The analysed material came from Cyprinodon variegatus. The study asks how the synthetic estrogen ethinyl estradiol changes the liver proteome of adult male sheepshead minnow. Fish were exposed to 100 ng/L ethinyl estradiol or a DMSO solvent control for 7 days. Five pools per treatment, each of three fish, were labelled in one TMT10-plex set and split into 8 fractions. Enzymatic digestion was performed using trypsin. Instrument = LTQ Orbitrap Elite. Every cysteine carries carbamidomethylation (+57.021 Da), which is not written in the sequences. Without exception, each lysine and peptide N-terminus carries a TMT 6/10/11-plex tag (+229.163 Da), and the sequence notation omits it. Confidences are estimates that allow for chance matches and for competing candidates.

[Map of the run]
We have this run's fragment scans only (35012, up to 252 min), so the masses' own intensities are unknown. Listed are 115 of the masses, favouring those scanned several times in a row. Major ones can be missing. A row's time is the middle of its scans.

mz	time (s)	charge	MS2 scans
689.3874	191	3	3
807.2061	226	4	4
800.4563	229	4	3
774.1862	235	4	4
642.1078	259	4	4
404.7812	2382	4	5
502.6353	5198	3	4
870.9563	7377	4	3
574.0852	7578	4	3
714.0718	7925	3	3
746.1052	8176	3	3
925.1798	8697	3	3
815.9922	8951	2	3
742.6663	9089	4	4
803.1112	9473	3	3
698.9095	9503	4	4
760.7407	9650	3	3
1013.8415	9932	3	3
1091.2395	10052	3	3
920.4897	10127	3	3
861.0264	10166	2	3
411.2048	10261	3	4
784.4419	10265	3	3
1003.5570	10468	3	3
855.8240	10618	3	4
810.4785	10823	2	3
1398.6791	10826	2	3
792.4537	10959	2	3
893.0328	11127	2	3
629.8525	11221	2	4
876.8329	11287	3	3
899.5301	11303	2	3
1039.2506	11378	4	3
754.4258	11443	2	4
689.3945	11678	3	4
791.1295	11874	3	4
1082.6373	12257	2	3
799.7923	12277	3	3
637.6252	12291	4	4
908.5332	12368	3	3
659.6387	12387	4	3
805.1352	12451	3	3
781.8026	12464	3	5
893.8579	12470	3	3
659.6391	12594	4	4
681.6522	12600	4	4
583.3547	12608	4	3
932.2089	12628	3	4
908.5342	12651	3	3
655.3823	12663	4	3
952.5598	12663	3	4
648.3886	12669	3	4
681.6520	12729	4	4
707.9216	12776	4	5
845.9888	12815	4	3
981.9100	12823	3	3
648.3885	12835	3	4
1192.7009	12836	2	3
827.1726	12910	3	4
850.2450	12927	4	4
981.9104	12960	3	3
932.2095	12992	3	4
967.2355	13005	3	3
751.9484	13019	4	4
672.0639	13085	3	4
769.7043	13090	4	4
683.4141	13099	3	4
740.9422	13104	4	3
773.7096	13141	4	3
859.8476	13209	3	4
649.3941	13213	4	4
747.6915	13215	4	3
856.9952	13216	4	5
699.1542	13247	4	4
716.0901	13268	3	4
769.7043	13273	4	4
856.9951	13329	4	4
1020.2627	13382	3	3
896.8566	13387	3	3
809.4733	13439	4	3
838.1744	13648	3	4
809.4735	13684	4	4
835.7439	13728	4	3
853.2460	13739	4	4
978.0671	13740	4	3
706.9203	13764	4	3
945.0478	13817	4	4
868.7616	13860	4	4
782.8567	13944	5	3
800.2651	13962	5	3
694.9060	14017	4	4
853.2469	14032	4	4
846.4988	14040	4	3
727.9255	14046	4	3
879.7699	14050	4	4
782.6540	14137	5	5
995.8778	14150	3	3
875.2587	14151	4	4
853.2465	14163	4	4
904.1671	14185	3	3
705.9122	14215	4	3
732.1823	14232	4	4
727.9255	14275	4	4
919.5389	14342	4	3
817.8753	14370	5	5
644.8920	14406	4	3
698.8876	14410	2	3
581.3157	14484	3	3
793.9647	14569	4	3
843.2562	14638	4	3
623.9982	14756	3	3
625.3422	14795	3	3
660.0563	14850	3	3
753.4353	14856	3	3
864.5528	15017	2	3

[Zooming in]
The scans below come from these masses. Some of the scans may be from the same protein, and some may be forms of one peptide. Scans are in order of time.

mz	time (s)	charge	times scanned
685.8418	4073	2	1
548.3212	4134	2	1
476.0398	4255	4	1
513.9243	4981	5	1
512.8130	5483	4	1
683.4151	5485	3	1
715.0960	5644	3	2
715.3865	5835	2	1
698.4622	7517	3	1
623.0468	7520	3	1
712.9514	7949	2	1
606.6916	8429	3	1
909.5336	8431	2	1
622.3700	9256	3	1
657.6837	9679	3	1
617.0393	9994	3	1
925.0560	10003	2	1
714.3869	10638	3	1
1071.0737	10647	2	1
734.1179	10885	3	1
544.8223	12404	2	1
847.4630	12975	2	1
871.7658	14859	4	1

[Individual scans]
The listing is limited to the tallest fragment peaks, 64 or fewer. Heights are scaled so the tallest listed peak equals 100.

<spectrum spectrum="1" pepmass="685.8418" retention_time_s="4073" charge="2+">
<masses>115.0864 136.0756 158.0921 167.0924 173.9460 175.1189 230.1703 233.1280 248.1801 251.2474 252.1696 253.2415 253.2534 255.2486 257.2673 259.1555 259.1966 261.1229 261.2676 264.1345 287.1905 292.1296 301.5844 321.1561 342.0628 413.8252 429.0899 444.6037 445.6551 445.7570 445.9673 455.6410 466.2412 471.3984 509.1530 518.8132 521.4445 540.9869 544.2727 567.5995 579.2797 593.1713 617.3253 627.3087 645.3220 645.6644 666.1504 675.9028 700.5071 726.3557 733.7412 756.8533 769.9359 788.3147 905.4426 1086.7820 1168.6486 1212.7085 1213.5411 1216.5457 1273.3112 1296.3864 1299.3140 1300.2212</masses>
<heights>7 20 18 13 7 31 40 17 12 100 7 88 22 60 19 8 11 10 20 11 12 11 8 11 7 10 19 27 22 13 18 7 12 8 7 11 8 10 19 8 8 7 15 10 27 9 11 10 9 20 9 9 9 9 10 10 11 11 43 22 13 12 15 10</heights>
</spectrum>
Best match: GPCTPYQYR, firm, 98%
Fragment matches:
230.1703 → whole tag
175.1189 → y1
645.3220 → b4
726.3557 → y5
136.0756 → Y immonium
544.2727 → b3
158.0921 → y1-NH3
617.3253 → a4
466.2412 → y3
287.1905 → b1
321.1561 → y2-NH3
259.1966 → a1
627.3087 → b4-H2O
905.4426 → b6

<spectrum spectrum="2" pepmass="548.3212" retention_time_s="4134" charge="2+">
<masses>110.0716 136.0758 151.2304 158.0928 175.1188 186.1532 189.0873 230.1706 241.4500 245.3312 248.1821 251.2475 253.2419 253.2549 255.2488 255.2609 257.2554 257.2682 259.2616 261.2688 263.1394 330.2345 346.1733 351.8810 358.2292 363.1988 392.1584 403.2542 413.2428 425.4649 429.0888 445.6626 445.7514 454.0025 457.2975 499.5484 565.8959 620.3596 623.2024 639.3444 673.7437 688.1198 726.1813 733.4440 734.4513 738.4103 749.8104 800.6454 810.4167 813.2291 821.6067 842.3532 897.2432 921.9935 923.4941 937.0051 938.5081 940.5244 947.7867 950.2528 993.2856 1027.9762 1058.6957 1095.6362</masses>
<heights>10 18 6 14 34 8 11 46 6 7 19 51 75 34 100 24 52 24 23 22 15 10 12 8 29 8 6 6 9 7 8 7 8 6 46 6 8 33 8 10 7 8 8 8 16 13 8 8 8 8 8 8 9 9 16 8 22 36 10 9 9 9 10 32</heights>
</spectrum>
Best match: QVYLSTR, good, 95%
Fragment matches:
457.2975 → b2
230.1706 → whole tag
175.1188 → y1
620.3596 → b3
1095.6362 → p
358.2292 → b1
136.0758 → Y immonium
158.0928 → y1-NH3
738.4103 → y6
346.1733 → y3-NH3
330.2345 → a1
639.3444 → y5
363.1988 → y3
733.4440 → b4

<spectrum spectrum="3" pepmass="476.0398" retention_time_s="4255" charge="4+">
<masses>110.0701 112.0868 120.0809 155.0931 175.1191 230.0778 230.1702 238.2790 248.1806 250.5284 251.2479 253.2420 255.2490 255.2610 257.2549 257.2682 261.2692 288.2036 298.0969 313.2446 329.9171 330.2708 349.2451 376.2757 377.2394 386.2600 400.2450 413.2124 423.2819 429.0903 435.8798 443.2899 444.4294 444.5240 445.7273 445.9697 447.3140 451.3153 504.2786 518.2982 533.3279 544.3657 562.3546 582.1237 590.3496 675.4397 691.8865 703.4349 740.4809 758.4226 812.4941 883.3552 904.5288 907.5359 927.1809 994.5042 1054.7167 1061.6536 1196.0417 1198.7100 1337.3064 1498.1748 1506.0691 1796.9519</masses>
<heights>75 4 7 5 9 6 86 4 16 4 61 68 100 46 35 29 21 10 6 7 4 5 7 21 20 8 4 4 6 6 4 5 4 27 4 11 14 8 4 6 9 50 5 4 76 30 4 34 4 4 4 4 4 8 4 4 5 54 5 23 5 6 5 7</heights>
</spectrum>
Best match: FVGGIHCKPAK, firm, 99%
Fragment matches:
230.1702 → whole tag
590.3496 → b4
110.0701 → H immonium
1061.6536 → y5
544.3657 → y3
703.4349 → b5
675.4397 → a5
1198.7100 → y6
376.2757 → y1
377.2394 → b1
447.3140 → y2
533.3279 → b3
451.3153 → y4(2+)
120.0809 → F immonium
349.2451 → a1
562.3546 → a4
400.2450 → y6(3+)

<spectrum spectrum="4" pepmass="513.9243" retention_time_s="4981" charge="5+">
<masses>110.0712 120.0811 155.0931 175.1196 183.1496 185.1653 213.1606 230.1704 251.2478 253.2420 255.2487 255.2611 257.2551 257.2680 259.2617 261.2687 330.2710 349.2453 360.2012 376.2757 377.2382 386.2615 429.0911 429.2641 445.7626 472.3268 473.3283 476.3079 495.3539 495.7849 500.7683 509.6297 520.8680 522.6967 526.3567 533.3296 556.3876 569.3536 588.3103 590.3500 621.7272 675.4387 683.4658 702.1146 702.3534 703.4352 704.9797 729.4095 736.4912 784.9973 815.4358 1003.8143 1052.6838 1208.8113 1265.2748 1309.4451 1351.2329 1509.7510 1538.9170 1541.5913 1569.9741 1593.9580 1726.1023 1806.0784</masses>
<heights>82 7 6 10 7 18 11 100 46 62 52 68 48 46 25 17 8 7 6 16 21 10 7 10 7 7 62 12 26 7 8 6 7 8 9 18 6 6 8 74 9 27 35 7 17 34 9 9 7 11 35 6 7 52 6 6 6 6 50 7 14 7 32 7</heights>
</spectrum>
Against scan 3, this peptide measures about 664.46 Da heavier. Shared peaks include that scan's b1, b3, b4, b5 and y1. Moved by the same mass, divided by the ion's charge: that scan's y3 to 1208.8113 (y7 here), y5 to 1726.1023 (y9 here), y6(3+) to 621.7272 (y10(3+) here).
Best match: FVGGIHCKPAKPLPK, firm, 99%
Fragment matches:
230.1704 → whole tag
110.0712 → H immonium
590.3500 → b4
473.3283 → y2
1208.8113 → y7
683.4658 → y4
703.4352 → b5
1726.1023 → y9
675.4387 → a5
377.2382 → b1
533.3296 → b3
376.2757 → y1
476.3079 → b2
526.3567 → internal-KPA
621.7272 → y10(3+)
500.7683 → b7(2+)
522.6967 → y8(3+)
520.8680 → y5(2+)
349.2453 → a1
120.0811 → F immonium
736.4912 → internal-PAKPL
556.3876 → y6(2+)

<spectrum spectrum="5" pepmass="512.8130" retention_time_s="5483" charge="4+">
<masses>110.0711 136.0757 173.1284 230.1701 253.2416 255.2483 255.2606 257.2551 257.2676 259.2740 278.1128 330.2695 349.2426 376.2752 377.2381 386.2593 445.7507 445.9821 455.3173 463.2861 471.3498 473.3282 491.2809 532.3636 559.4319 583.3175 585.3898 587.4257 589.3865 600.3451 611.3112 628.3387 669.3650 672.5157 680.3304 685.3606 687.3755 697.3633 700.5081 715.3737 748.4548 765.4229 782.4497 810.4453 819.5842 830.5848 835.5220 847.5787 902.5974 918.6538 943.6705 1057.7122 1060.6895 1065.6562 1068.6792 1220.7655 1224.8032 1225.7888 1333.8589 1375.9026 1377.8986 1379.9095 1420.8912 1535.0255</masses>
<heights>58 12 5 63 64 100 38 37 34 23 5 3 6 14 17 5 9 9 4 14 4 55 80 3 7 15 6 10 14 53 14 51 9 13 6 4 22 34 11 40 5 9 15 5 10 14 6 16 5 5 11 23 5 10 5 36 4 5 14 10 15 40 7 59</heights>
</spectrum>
Best match: FNHSLYNLKPK, firm, 99%
Fragment matches:
491.2809 → b2
230.1701 → whole tag
110.0711 → H immonium
473.3282 → y2
600.3451 → a3
628.3387 → b3
715.3737 → b4
1220.7655 → y6
697.3633 → b4-H2O
1057.7122 → y5
687.3755 → a4
377.2381 → b1
376.2752 → y1
463.2861 → a2
830.5848 → y3
1333.8589 → y7
611.3112 → b3-NH3
136.0757 → Y immonium
943.6705 → y4
1420.8912 → y8
349.2426 → a1
585.3898 → internal-NLK
748.4548 → internal-YNLK
810.4453 → b5-H2O
278.1128 → internal-YN
471.3498 → internal-LK
455.3173 → y2-H2O

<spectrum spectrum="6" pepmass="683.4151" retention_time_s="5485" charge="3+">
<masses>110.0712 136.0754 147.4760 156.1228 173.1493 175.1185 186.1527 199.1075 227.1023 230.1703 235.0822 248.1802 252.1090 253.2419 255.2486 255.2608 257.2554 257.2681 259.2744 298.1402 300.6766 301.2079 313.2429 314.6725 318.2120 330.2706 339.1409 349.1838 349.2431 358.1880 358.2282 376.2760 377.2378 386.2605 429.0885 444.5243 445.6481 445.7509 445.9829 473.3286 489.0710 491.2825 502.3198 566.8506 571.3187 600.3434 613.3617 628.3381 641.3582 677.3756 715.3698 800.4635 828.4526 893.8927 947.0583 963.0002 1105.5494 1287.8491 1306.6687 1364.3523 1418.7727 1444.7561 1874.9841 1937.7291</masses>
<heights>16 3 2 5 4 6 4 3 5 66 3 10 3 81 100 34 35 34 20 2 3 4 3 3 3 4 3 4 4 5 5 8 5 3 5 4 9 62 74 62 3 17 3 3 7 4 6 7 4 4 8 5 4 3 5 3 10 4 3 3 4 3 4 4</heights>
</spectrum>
The same neutral mass as scan 5, in a different charge state and at about the same time. Recurring here: that scan's b1, b2, b3, b4, y1 and y2.
Best match: FNHSLYNLKPK, firm, 99%
Fragment matches:
230.1703 → whole tag
473.3286 → y2
491.2825 → b2
110.0712 → H immonium
1105.5494 → b7
376.2760 → y1
715.3698 → b4
628.3381 → b3
358.1880 → b4(2+)
800.4635 → a5
377.2378 → b1
600.3434 → a3
828.4526 → b5
349.1838 → b4-H2O(2+)
349.2431 → a1
314.6725 → b3(2+)
136.0754 → Y immonium

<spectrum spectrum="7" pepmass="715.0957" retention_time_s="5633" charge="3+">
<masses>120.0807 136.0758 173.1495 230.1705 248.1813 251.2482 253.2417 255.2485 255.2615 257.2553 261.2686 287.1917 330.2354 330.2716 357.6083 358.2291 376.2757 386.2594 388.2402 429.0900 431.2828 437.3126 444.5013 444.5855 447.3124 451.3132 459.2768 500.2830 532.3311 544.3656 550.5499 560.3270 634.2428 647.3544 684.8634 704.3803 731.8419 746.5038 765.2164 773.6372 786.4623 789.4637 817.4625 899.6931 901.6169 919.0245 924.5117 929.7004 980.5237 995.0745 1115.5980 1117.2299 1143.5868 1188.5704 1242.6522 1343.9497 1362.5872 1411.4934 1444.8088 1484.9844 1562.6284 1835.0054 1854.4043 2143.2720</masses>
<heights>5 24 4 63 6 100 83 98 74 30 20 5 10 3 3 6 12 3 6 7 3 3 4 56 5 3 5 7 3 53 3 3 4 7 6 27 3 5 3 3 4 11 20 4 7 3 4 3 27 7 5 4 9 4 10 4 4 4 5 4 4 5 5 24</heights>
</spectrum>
Best match: GATTSGLYYVKPAK, firm, 99%
Fragment matches:
230.1705 → whole tag
544.3656 → y3
980.5237 → b8
704.3803 → b6
2143.2720 → p
136.0758 → Y immonium
817.4625 → b7
376.2757 → y1
789.4637 → a7
1242.6522 → b10
330.2354 → a2
1143.5868 → b9
647.3544 → b5
901.6169 → y4
358.2291 → b2
447.3124 → y2
287.1917 → b1
459.2768 → b3
1115.5980 → a9
560.3270 → b4
431.2828 → a3
532.3311 → a4
451.3132 → y4(2+)

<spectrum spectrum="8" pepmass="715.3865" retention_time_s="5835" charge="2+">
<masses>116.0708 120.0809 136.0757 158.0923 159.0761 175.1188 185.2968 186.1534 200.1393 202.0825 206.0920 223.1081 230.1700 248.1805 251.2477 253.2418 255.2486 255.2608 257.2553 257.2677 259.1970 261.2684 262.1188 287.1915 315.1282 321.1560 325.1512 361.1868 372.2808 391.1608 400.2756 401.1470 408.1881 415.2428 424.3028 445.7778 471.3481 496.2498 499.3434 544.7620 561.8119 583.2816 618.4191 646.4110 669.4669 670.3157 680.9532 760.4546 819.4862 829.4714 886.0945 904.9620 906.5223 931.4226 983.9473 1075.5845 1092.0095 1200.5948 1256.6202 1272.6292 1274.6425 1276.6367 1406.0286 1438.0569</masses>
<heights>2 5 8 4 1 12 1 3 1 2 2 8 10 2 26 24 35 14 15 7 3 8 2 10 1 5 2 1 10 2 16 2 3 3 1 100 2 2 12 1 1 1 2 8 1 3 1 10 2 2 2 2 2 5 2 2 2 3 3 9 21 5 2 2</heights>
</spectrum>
Best match: GLVFNSSASYR, firm, 99%
Fragment matches:
400.2756 → b2
175.1188 → y1
499.3434 → b3
372.2808 → a2
287.1915 → b1
230.1700 → whole tag
760.4546 → b5
136.0757 → Y immonium
646.4110 → b4
931.4226 → y8
321.1560 → y2-NH3
120.0809 → F immonium
158.0923 → y1-NH3
670.3157 → y6
259.1970 → a1
408.1881 → y3-NH3
471.3481 → a3
496.2498 → y4
618.4191 → a4
829.4714 → b6-H2O
583.2816 → y5
361.1868 → internal-VFN

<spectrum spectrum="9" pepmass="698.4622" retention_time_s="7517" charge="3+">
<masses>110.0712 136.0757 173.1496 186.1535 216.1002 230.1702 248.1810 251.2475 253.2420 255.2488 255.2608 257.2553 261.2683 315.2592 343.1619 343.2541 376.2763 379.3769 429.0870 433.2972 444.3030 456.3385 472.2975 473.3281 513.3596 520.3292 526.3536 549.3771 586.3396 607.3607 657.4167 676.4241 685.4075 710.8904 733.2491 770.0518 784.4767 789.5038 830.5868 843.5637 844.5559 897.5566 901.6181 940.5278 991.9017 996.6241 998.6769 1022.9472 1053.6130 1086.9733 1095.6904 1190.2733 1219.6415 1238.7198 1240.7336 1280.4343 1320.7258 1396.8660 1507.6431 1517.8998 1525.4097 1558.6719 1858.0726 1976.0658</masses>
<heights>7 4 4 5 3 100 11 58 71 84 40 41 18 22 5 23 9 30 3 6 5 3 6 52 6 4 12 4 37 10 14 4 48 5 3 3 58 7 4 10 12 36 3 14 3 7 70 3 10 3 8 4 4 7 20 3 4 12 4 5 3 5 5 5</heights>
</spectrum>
Best match: IENVVLVVPAKPK, firm, 99%
Fragment matches:
230.1702 → whole tag
998.6769 → y5
784.4767 → b5
473.3281 → y2
685.4075 → b4
586.3396 → b3
897.5566 → b6
343.2541 → b1
315.2592 → a1
657.4167 → a4
526.3536 → internal-PAK
376.2763 → y1
1095.6904 → b8
996.6241 → b7
472.2975 → b2
343.1619 → internal-ENV
444.3030 → a2
830.5868 → y3
549.3771 → y6(2+)
901.6181 → y4
Further peaks fit a co-eluting peptide: ILGYISSGK (2+, m/z 698.44): y2 433.2972, b2 456.3385, b3 513.3596, y3 520.3292, y4 607.3607, b4 676.4241, b5 789.5038, y7 940.5278, y8 1053.6130

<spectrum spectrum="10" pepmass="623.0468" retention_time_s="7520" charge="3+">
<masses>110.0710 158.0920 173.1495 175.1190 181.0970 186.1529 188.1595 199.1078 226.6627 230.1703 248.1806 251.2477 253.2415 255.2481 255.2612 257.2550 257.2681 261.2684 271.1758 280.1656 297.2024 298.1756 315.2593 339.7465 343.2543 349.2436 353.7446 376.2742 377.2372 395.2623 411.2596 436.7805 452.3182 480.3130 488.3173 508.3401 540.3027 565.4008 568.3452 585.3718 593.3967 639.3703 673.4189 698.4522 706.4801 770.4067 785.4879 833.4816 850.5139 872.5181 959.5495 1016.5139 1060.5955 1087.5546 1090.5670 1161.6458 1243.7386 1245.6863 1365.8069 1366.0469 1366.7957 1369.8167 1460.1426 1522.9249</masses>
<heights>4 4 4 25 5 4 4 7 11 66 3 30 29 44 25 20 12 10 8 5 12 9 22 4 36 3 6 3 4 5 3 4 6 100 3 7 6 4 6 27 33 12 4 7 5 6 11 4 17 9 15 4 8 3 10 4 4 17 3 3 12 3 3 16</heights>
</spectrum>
Best match: IHLLTTSSSLPTVLR, firm, 99%
Fragment matches:
480.3130 → b2
230.1703 → whole tag
343.2543 → b1
593.3967 → b3
585.3718 → y5
175.1190 → y1
315.2593 → a1
959.5495 → y9
297.2024 → b3(2+)
785.4879 → y7
298.1756 → internal-SLP
872.5181 → y8
271.1758 → y2-NH3
1060.5955 → y10
698.4522 → y6
199.1078 → internal-PT
353.7446 → b4(2+)
452.3182 → a2
568.3452 → y5-NH3
181.0970 → internal-PT-H2O
280.1656 → internal-SLP-H2O
395.2623 → b5-H2O(2+)
706.4801 → b4
110.0710 → H immonium
1161.6458 → y11
565.4008 → a3
158.0920 → y1-NH3
488.3173 → y4
411.2596 → internal-LPTV

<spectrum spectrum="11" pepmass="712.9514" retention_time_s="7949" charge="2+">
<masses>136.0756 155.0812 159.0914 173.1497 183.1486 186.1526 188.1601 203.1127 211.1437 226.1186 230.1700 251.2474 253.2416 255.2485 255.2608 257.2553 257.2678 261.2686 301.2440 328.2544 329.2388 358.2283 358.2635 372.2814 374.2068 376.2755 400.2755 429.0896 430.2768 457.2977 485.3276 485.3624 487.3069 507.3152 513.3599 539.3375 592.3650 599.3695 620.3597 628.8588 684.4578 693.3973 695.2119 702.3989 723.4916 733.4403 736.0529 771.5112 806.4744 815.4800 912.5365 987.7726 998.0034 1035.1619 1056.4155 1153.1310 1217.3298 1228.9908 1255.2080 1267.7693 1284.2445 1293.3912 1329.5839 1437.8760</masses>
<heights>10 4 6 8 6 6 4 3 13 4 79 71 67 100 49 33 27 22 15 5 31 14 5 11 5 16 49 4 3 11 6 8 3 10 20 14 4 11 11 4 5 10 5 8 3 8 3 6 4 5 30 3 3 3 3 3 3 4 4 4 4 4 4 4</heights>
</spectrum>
Best match: VAIPLYYK, firm, 99%
Fragment matches:
230.1700 → whole tag
400.2755 → b2
329.2388 → b1
912.5365 → y5
513.3599 → b3
376.2755 → y1
301.2440 → a1
539.3375 → y2
372.2814 → a2
136.0756 → Y immonium
485.3624 → a3
702.3989 → y3
358.2635 → y1-H2O
374.2068 → internal-PLY
815.4800 → y4
723.4916 → b5

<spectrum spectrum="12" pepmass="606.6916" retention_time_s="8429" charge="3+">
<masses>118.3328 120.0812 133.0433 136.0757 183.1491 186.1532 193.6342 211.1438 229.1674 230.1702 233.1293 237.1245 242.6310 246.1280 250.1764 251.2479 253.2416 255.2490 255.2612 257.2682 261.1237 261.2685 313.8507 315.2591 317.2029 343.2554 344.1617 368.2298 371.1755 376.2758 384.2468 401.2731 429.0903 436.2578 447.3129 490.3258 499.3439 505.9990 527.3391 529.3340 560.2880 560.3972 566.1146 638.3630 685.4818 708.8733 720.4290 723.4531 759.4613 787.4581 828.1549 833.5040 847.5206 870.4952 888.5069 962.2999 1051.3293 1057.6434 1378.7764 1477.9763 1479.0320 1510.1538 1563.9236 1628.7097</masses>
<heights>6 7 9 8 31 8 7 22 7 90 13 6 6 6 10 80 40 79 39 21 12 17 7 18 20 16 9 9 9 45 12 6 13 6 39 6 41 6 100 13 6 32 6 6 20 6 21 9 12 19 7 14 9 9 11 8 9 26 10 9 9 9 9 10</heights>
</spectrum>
Best match: SPIPYTPLCLAK, firm, 99%
Fragment matches:
527.3391 → b3
230.1702 → whole tag
376.2758 → y1
499.3439 → a3
447.3129 → y2
560.3972 → y3
720.4290 → y4
317.2029 → b1
787.4581 → b5
833.5040 → y5
759.4613 → a5
888.5069 → b6
133.0433 → C(cam) immonium
371.1755 → internal-PLC
870.4952 → b6-H2O
136.0757 → Y immonium

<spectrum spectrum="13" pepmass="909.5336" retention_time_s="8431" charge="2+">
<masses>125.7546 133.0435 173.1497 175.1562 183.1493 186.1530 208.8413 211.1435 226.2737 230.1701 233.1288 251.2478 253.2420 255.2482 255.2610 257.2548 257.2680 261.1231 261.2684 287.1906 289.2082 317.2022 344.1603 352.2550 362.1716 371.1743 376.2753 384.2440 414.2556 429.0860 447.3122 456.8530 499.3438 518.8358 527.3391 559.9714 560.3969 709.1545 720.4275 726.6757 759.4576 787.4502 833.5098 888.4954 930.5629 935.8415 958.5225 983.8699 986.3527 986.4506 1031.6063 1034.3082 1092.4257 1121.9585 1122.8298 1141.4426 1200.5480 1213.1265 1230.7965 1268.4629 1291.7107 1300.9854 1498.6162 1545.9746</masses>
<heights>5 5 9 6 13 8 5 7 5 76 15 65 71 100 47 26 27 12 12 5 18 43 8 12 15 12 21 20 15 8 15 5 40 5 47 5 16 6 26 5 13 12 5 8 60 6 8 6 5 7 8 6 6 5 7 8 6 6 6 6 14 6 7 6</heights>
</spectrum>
Same neutral mass as scan 12, in a different charge state and at about the same time. Shared peaks include that scan's b3, b5, b6, y1, y2, y3, y4 and y5.
Best match: SPIPYTPLCLAK, firm, 99%
Fragment matches:
230.1701 → whole tag
930.5629 → y6
527.3391 → b3
317.2022 → b1
499.3438 → a3
720.4275 → y4
376.2753 → y1
289.2082 → a1
560.3969 → y3
414.2556 → b2
447.3122 → y2
362.1716 → internal-PYT
759.4576 → a5
371.1743 → internal-PLC
787.4502 → b5
344.1603 → internal-PYT-H2O
1031.6063 → y7
888.4954 → b6
133.0435 → C(cam) immonium
833.5098 → y5

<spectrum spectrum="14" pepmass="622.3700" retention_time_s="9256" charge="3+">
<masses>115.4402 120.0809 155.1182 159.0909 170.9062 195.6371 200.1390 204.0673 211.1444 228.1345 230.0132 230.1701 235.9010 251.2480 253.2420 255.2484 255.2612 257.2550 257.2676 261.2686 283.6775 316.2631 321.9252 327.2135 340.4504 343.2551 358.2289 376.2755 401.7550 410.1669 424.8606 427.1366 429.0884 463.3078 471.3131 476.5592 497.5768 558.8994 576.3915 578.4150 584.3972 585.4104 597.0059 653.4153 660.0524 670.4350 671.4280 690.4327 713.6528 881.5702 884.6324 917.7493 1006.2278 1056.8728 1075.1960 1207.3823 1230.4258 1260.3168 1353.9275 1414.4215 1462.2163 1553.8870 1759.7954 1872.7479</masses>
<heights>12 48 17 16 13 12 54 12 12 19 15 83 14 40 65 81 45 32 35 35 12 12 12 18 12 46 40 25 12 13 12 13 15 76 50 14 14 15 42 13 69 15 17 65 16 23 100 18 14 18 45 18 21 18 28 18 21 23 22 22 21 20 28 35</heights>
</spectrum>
Best match: QILSPLM[Oxidation]FNLSK, firm, 99%
Fragment matches:
671.4280 → b4
230.1701 → whole tag
463.3078 → y2
584.3972 → b3
653.4153 → b4-H2O
471.3131 → b2
120.0809 → F immonium
576.3915 → y3
358.2289 → b1
376.2755 → y1
881.5702 → b6
690.4327 → y4

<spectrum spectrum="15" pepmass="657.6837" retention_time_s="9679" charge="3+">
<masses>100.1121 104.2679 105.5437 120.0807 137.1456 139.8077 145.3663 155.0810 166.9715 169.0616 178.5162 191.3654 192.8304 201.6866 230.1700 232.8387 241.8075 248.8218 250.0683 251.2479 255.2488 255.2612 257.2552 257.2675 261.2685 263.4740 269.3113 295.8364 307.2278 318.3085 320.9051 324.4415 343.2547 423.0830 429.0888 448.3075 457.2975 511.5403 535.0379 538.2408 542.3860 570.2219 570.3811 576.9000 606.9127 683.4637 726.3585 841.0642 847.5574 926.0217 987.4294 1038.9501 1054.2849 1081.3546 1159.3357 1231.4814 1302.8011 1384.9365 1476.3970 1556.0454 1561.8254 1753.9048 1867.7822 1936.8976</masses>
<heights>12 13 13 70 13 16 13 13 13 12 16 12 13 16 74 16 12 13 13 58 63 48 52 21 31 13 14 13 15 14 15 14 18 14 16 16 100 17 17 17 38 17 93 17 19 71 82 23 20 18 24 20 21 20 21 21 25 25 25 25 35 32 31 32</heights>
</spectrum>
Best match: LNLLFGPCTPYQYR, fair, 70%
Fragment matches:
457.2975 → b2
570.3811 → b3
726.3585 → y5
230.1700 → whole tag
683.4637 → b4
120.0807 → F immonium
542.3860 → a3
987.4294 → y7
343.2547 → b1

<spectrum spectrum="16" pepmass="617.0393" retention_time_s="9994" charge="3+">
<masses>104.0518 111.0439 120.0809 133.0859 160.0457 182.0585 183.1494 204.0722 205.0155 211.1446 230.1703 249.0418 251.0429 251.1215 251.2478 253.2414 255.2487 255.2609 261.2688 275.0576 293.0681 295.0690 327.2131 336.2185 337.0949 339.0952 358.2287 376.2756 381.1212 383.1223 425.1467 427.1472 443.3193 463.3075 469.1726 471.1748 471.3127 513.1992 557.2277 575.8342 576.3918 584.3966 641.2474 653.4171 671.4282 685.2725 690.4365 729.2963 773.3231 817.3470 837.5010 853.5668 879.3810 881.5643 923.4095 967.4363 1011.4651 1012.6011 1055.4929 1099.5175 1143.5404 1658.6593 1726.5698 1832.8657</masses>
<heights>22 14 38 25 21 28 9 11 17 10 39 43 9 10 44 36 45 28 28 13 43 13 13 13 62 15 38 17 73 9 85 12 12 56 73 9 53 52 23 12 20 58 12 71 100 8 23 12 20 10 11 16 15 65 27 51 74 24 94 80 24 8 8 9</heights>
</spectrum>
Against scan 14, this peptide measures about 15.99 Da lighter. The peaks in common include scan 14's b2, b3, b4, b6, y1, y2, y3 and y4.
Best match: QILSPLMFNLSK, firm, 99%
Fragment matches:
671.4282 → b4
653.4171 → b4-H2O
881.5643 → b6
584.3966 → b3
463.3075 → y2
471.3127 → b2
230.1703 → whole tag
120.0809 → F immonium
358.2287 → b1
1012.6011 → b7
690.4365 → y4
104.0518 → M immonium
576.3918 → y3
376.2756 → y1
853.5668 → a6
443.3193 → a2
837.5010 → y5

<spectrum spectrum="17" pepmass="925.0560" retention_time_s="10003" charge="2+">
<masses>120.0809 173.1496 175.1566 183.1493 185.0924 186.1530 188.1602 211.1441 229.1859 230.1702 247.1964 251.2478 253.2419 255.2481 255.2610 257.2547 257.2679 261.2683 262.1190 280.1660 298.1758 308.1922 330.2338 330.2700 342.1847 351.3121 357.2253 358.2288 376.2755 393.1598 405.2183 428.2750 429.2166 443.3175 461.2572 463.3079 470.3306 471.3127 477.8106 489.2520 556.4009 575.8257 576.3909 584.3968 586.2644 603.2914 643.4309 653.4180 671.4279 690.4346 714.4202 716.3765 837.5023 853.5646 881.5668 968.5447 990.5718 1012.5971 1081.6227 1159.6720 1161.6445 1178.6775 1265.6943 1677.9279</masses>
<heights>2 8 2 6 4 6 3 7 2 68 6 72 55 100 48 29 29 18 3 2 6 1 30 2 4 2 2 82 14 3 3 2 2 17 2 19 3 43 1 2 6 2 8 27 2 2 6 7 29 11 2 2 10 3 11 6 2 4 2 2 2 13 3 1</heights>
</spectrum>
Same neutral mass as scan 16, in a different charge state and at about the same time. Recurring here: that scan's b4, b6, b7, y1, y2, y3, y4 and y5.
Best match: QILSPLMFNLSK, firm, 99%
Fragment matches:
358.2288 → b1
230.1702 → whole tag
471.3127 → b2
330.2338 → a1
671.4279 → b4
584.3968 → b3
463.3079 → y2
443.3175 → a2
376.2755 → y1
1178.6775 → y8
690.4346 → y4
881.5668 → b6
837.5023 → y5
576.3909 → y3
653.4180 → b4-H2O
643.4309 → a4
556.4009 → a3
968.5447 → y6
298.1758 → internal-LSP
1012.5971 → b7
342.1847 → internal-PLM
853.5646 → a6
393.1598 → internal-MFN
1159.6720 → b8
489.2520 → internal-PLMF
120.0809 → F immonium
1081.6227 → y7
429.2166 → internal-SPLM
603.2914 → internal-PLMFN
280.1660 → internal-LSP-H2O
1161.6445 → y8-NH3
716.3765 → internal-PLMFNL

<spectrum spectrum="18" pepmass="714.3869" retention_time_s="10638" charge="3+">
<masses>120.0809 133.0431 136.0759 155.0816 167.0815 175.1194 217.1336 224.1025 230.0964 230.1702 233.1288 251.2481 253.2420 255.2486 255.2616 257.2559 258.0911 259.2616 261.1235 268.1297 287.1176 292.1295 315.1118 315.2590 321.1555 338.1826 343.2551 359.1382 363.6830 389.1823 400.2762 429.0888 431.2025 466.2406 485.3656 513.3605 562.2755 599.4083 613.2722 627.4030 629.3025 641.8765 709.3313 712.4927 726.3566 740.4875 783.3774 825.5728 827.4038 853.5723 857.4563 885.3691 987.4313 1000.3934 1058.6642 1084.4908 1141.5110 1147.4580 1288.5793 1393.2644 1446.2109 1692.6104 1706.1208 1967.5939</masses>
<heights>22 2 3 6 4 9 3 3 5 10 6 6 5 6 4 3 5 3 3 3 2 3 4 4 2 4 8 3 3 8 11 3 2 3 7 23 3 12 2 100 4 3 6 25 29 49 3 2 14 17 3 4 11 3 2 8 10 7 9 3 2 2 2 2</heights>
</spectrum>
Against scan 1, this peptide measures about 770.47 Da heavier. The peaks in common include scan 1's y1, y3 and y5.
Best match: LGLNLLFGPCTPYQYR, firm, 99%
Fragment matches:
627.4030 → b4
740.4875 → b5
726.3566 → y5
712.4927 → a5
513.3605 → b3
120.0809 → F immonium
853.5723 → b6
827.4038 → y6
599.4083 → a4
987.4313 → y7
400.2762 → b2
230.1702 → whole tag
1141.5110 → y9
1288.5793 → y10
175.1194 → y1
343.2551 → b1
1084.4908 → y8
389.1823 → internal-PYQ
485.3656 → a3
155.0816 → internal-GP
233.1288 → internal-PY-CO
709.3313 → y5-NH3
258.0911 → internal-PC
230.0964 → internal-PC-CO
315.1118 → internal-GPC
629.3025 → y4
315.2590 → a1
338.1826 → y2
136.0759 → Y immonium
261.1235 → internal-PY
466.2406 → y3
292.1295 → internal-YQ
363.6830 → y5(2+)
359.1382 → internal-PCT
133.0431 → C(cam) immonium
825.5728 → a6
321.1555 → y2-NH3

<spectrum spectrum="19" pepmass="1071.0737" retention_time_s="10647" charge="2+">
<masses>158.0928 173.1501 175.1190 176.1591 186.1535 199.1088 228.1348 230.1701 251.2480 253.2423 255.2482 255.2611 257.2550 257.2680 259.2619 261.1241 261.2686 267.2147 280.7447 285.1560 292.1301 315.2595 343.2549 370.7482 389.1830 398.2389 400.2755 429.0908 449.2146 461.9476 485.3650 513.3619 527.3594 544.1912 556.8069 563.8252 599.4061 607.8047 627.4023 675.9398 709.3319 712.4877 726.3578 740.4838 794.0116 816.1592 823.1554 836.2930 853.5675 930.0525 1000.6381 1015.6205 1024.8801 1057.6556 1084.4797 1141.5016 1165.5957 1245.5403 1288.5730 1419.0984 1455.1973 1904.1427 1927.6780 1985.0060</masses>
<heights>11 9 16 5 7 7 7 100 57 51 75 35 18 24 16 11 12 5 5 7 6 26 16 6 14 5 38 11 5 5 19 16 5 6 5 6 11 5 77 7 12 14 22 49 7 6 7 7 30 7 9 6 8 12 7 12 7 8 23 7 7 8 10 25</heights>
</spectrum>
Same neutral mass as scan 18, in a different charge state and at about the same time. The peaks in common include scan 18's b4, b5, b6, y1, y5, y8, y9 and y10.
Best match: LGLNLLFGPCTPYQYR, firm, 99%
Fragment matches:
230.1701 → whole tag
627.4023 → b4
740.4838 → b5
400.2755 → b2
853.5675 → b6
315.2595 → a1
1288.5730 → y10
726.3578 → y5
485.3650 → a3
175.1190 → y1
513.3619 → b3
343.2549 → b1
389.1830 → internal-PYQ
712.4877 → a5
1141.5016 → y9
1057.6556 → b8
709.3319 → y5-NH3
158.0928 → y1-NH3
599.4061 → a4
1000.6381 → b7
285.1560 → internal-GLN
1084.4797 → y8
449.2146 → y3-NH3
398.2389 → internal-GLNL

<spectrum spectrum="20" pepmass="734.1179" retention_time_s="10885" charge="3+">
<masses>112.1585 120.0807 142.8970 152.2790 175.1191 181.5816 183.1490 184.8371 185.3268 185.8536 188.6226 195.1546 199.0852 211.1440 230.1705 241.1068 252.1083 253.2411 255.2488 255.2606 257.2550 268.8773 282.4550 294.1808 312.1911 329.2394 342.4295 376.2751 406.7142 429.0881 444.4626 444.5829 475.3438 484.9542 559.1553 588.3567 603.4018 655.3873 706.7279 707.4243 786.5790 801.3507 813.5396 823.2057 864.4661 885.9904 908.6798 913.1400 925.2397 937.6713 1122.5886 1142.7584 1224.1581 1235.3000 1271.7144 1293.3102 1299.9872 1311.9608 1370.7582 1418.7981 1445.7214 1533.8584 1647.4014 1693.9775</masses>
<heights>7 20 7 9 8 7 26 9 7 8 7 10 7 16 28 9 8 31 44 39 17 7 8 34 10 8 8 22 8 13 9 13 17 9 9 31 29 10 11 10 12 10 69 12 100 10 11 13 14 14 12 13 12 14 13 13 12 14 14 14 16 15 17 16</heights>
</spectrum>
Best match: GSLTFEPLTLVPIQVK, good, 90%
Fragment matches:
864.4661 → b6
813.5396 → y5
294.1808 → internal-PLT-H2O
588.3567 → b4
603.4018 → y3
230.1705 → whole tag
376.2751 → y1
120.0807 → F immonium
475.3438 → y2
312.1911 → internal-PLT

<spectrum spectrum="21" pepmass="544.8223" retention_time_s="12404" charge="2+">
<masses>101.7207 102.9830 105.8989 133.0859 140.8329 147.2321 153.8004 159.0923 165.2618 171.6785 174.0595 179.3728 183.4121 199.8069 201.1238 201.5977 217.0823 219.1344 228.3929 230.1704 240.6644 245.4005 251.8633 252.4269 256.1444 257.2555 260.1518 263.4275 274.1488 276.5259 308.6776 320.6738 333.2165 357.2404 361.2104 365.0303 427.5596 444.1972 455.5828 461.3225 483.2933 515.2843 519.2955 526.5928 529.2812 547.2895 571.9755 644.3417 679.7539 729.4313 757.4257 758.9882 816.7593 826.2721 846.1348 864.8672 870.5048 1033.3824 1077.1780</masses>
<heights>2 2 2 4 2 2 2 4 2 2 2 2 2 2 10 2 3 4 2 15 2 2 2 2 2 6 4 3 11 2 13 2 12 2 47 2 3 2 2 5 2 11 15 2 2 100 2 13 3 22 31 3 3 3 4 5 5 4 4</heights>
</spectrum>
Best match: MWPLLLS, good, 95%
Fragment matches:
547.2895 → b2
361.2104 → b1
757.4257 → b4
729.4313 → a4
230.1704 → whole tag
519.2955 → a2
644.3417 → b3
333.2165 → a1
201.1238 → y2-H2O
870.5048 → b5
219.1344 → y2
159.0923 → W immonium
529.2812 → b2-H2O

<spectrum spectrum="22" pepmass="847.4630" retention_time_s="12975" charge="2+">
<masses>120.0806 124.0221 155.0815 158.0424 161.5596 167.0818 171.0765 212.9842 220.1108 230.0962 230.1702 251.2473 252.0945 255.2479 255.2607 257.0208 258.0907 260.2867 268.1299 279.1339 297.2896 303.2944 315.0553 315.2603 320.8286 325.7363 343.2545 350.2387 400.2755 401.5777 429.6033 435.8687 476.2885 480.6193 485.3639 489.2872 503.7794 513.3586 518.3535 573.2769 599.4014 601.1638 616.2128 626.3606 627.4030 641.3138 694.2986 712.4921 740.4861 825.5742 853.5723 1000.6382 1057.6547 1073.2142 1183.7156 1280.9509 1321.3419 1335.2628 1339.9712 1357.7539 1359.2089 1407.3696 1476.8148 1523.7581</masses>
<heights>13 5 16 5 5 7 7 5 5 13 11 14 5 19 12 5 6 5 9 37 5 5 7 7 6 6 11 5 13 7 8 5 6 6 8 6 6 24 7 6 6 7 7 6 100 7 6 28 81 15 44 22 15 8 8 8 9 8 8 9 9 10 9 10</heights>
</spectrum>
Relative to scan 19, the neutral mass is about 447.22 Da lighter. Shared peaks include that scan's b1, b2, b3, b4, b5, b6, b7 and b8. Shifted by that mass: scan 19's y5 to 279.1339 (y2 here).
Best match: LGLNLLFGPCTPY, firm, 99%
Fragment matches:
627.4030 → b4
740.4861 → b5
853.5723 → b6
279.1339 → y2
712.4921 → a5
513.3586 → b3
1000.6382 → b7
155.0815 → internal-GP
1057.6547 → b8
825.5742 → a6
400.2755 → b2
230.0962 → internal-PC-CO
120.0806 → F immonium
230.1702 → whole tag
343.2545 → b1
485.3639 → a3
315.2603 → a1
258.0907 → internal-PC

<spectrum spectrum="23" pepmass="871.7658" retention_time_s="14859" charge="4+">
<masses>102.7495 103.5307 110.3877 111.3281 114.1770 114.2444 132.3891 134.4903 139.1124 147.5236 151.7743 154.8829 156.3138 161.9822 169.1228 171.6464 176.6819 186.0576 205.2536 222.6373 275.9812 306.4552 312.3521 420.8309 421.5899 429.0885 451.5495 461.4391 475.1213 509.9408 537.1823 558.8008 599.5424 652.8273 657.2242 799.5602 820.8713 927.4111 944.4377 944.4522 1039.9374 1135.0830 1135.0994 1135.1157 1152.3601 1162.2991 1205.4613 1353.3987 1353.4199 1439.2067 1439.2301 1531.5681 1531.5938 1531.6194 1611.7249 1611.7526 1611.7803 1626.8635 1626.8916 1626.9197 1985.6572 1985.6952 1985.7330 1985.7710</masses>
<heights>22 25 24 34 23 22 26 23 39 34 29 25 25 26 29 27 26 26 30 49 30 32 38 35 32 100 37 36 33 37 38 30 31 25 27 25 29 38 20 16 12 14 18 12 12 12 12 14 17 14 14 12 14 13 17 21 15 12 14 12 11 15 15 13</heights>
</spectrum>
Best match: unidentified

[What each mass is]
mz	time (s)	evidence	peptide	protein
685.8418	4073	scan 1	GPCTPYQYR	Flavin-containing monooxygenase (A0A3Q2DRW9)
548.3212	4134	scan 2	QVYLSTR	Flavin-containing monooxygenase (A0A3Q2DRW9)
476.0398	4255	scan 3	FVGGIHCKPAK	UDP-glucuronosyltransferase (A0A3Q2D3P6)
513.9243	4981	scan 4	FVGGIHCKPAKPLPK	UDP-glucuronosyltransferase (A0A3Q2D3P6)
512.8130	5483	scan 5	FNHSLYNLKPK	Flavin-containing monooxygenase (A0A3Q2DRW9)
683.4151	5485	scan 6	FNHSLYNLKPK	Flavin-containing monooxygenase (A0A3Q2DRW9)
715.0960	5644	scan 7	GATTSGLYYVKPAK	Fibrinogen gamma chain (A0A3Q2FUE5)
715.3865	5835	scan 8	GLVFNSSASYR	BAAT/Acyl-CoA thioester hydrolase C-terminal domain-containing protein (A0A3Q2E0I6)
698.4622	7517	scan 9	IENVVLVVPAKPK	Xaa-Pro aminopeptidase 1 (A0A3Q2EIP7)
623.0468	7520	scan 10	IHLLTTSSSLPTVLR	Fibrinogen gamma chain (A0A3Q2FUE5)
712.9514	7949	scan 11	VAIPLYYK	BAAT/Acyl-CoA thioester hydrolase C-terminal domain-containing protein (A0A3Q2E0I6)
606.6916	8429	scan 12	SPIPYTPLCLAK	Xaa-Pro aminopeptidase 1 (A0A3Q2EIP7)
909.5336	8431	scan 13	SPIPYTPLCLAK	Xaa-Pro aminopeptidase 1 (A0A3Q2EIP7)
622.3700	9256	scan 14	QILSPLM[Oxidation]FNLSK	BAAT/Acyl-CoA thioester hydrolase C-terminal domain-containing protein (A0A3Q2E0I6)
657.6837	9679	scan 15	LNLLFGPCTPYQYR (uncertain)	Flavin-containing monooxygenase (A0A3Q2DRW9), if the peptide is right
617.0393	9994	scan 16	QILSPLMFNLSK	BAAT/Acyl-CoA thioester hydrolase C-terminal domain-containing protein (A0A3Q2E0I6)
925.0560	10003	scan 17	QILSPLMFNLSK	BAAT/Acyl-CoA thioester hydrolase C-terminal domain-containing protein (A0A3Q2E0I6)
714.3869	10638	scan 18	LGLNLLFGPCTPYQYR	Flavin-containing monooxygenase (A0A3Q2DRW9)
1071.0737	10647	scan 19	LGLNLLFGPCTPYQYR	Flavin-containing monooxygenase (A0A3Q2DRW9)
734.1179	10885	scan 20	GSLTFEPLTLVPIQVK	Xaa-Pro aminopeptidase 1 (A0A3Q2EIP7)
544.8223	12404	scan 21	MWPLLLS	Flavin-containing monooxygenase (A0A3Q2DRW9)
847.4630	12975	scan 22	LGLNLLFGPCTPY	Flavin-containing monooxygenase (A0A3Q2DRW9)
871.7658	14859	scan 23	unlabelled	-

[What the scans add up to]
- Scans 1, 2, 5, 6, 18, 19, 21 and 22: 6 peptides of Flavin-containing monooxygenase (A0A3Q2DRW9). These scans cover residues 77-83, 131-141, 218-233 and 273-279 of its 315 residues. Scan 15 may belong here too.
- Scans 3 and 4: 2 peptides of UDP-glucuronosyltransferase (A0A3Q2D3P6). These scans cover residues 275-289 of its 529 residues.
- Scans 7 and 10: 2 peptides of Fibrinogen gamma chain (A0A3Q2FUE5). These scans cover residues 180-193 and 253-267 of its 432 residues.
- Scans 8, 11, 14, 16 and 17: 3 peptides of BAAT/Acyl-CoA thioester hydrolase C-terminal domain-containing protein (A0A3Q2E0I6). These scans cover residues 43-53, 146-153 and 156-167 of its 256 residues.
- Scans 9, 12, 13 and 20: 3 peptides of Xaa-Pro aminopeptidase 1 (A0A3Q2EIP7). These scans cover residues 317-328, 545-557 and 564-579 of its 629 residues.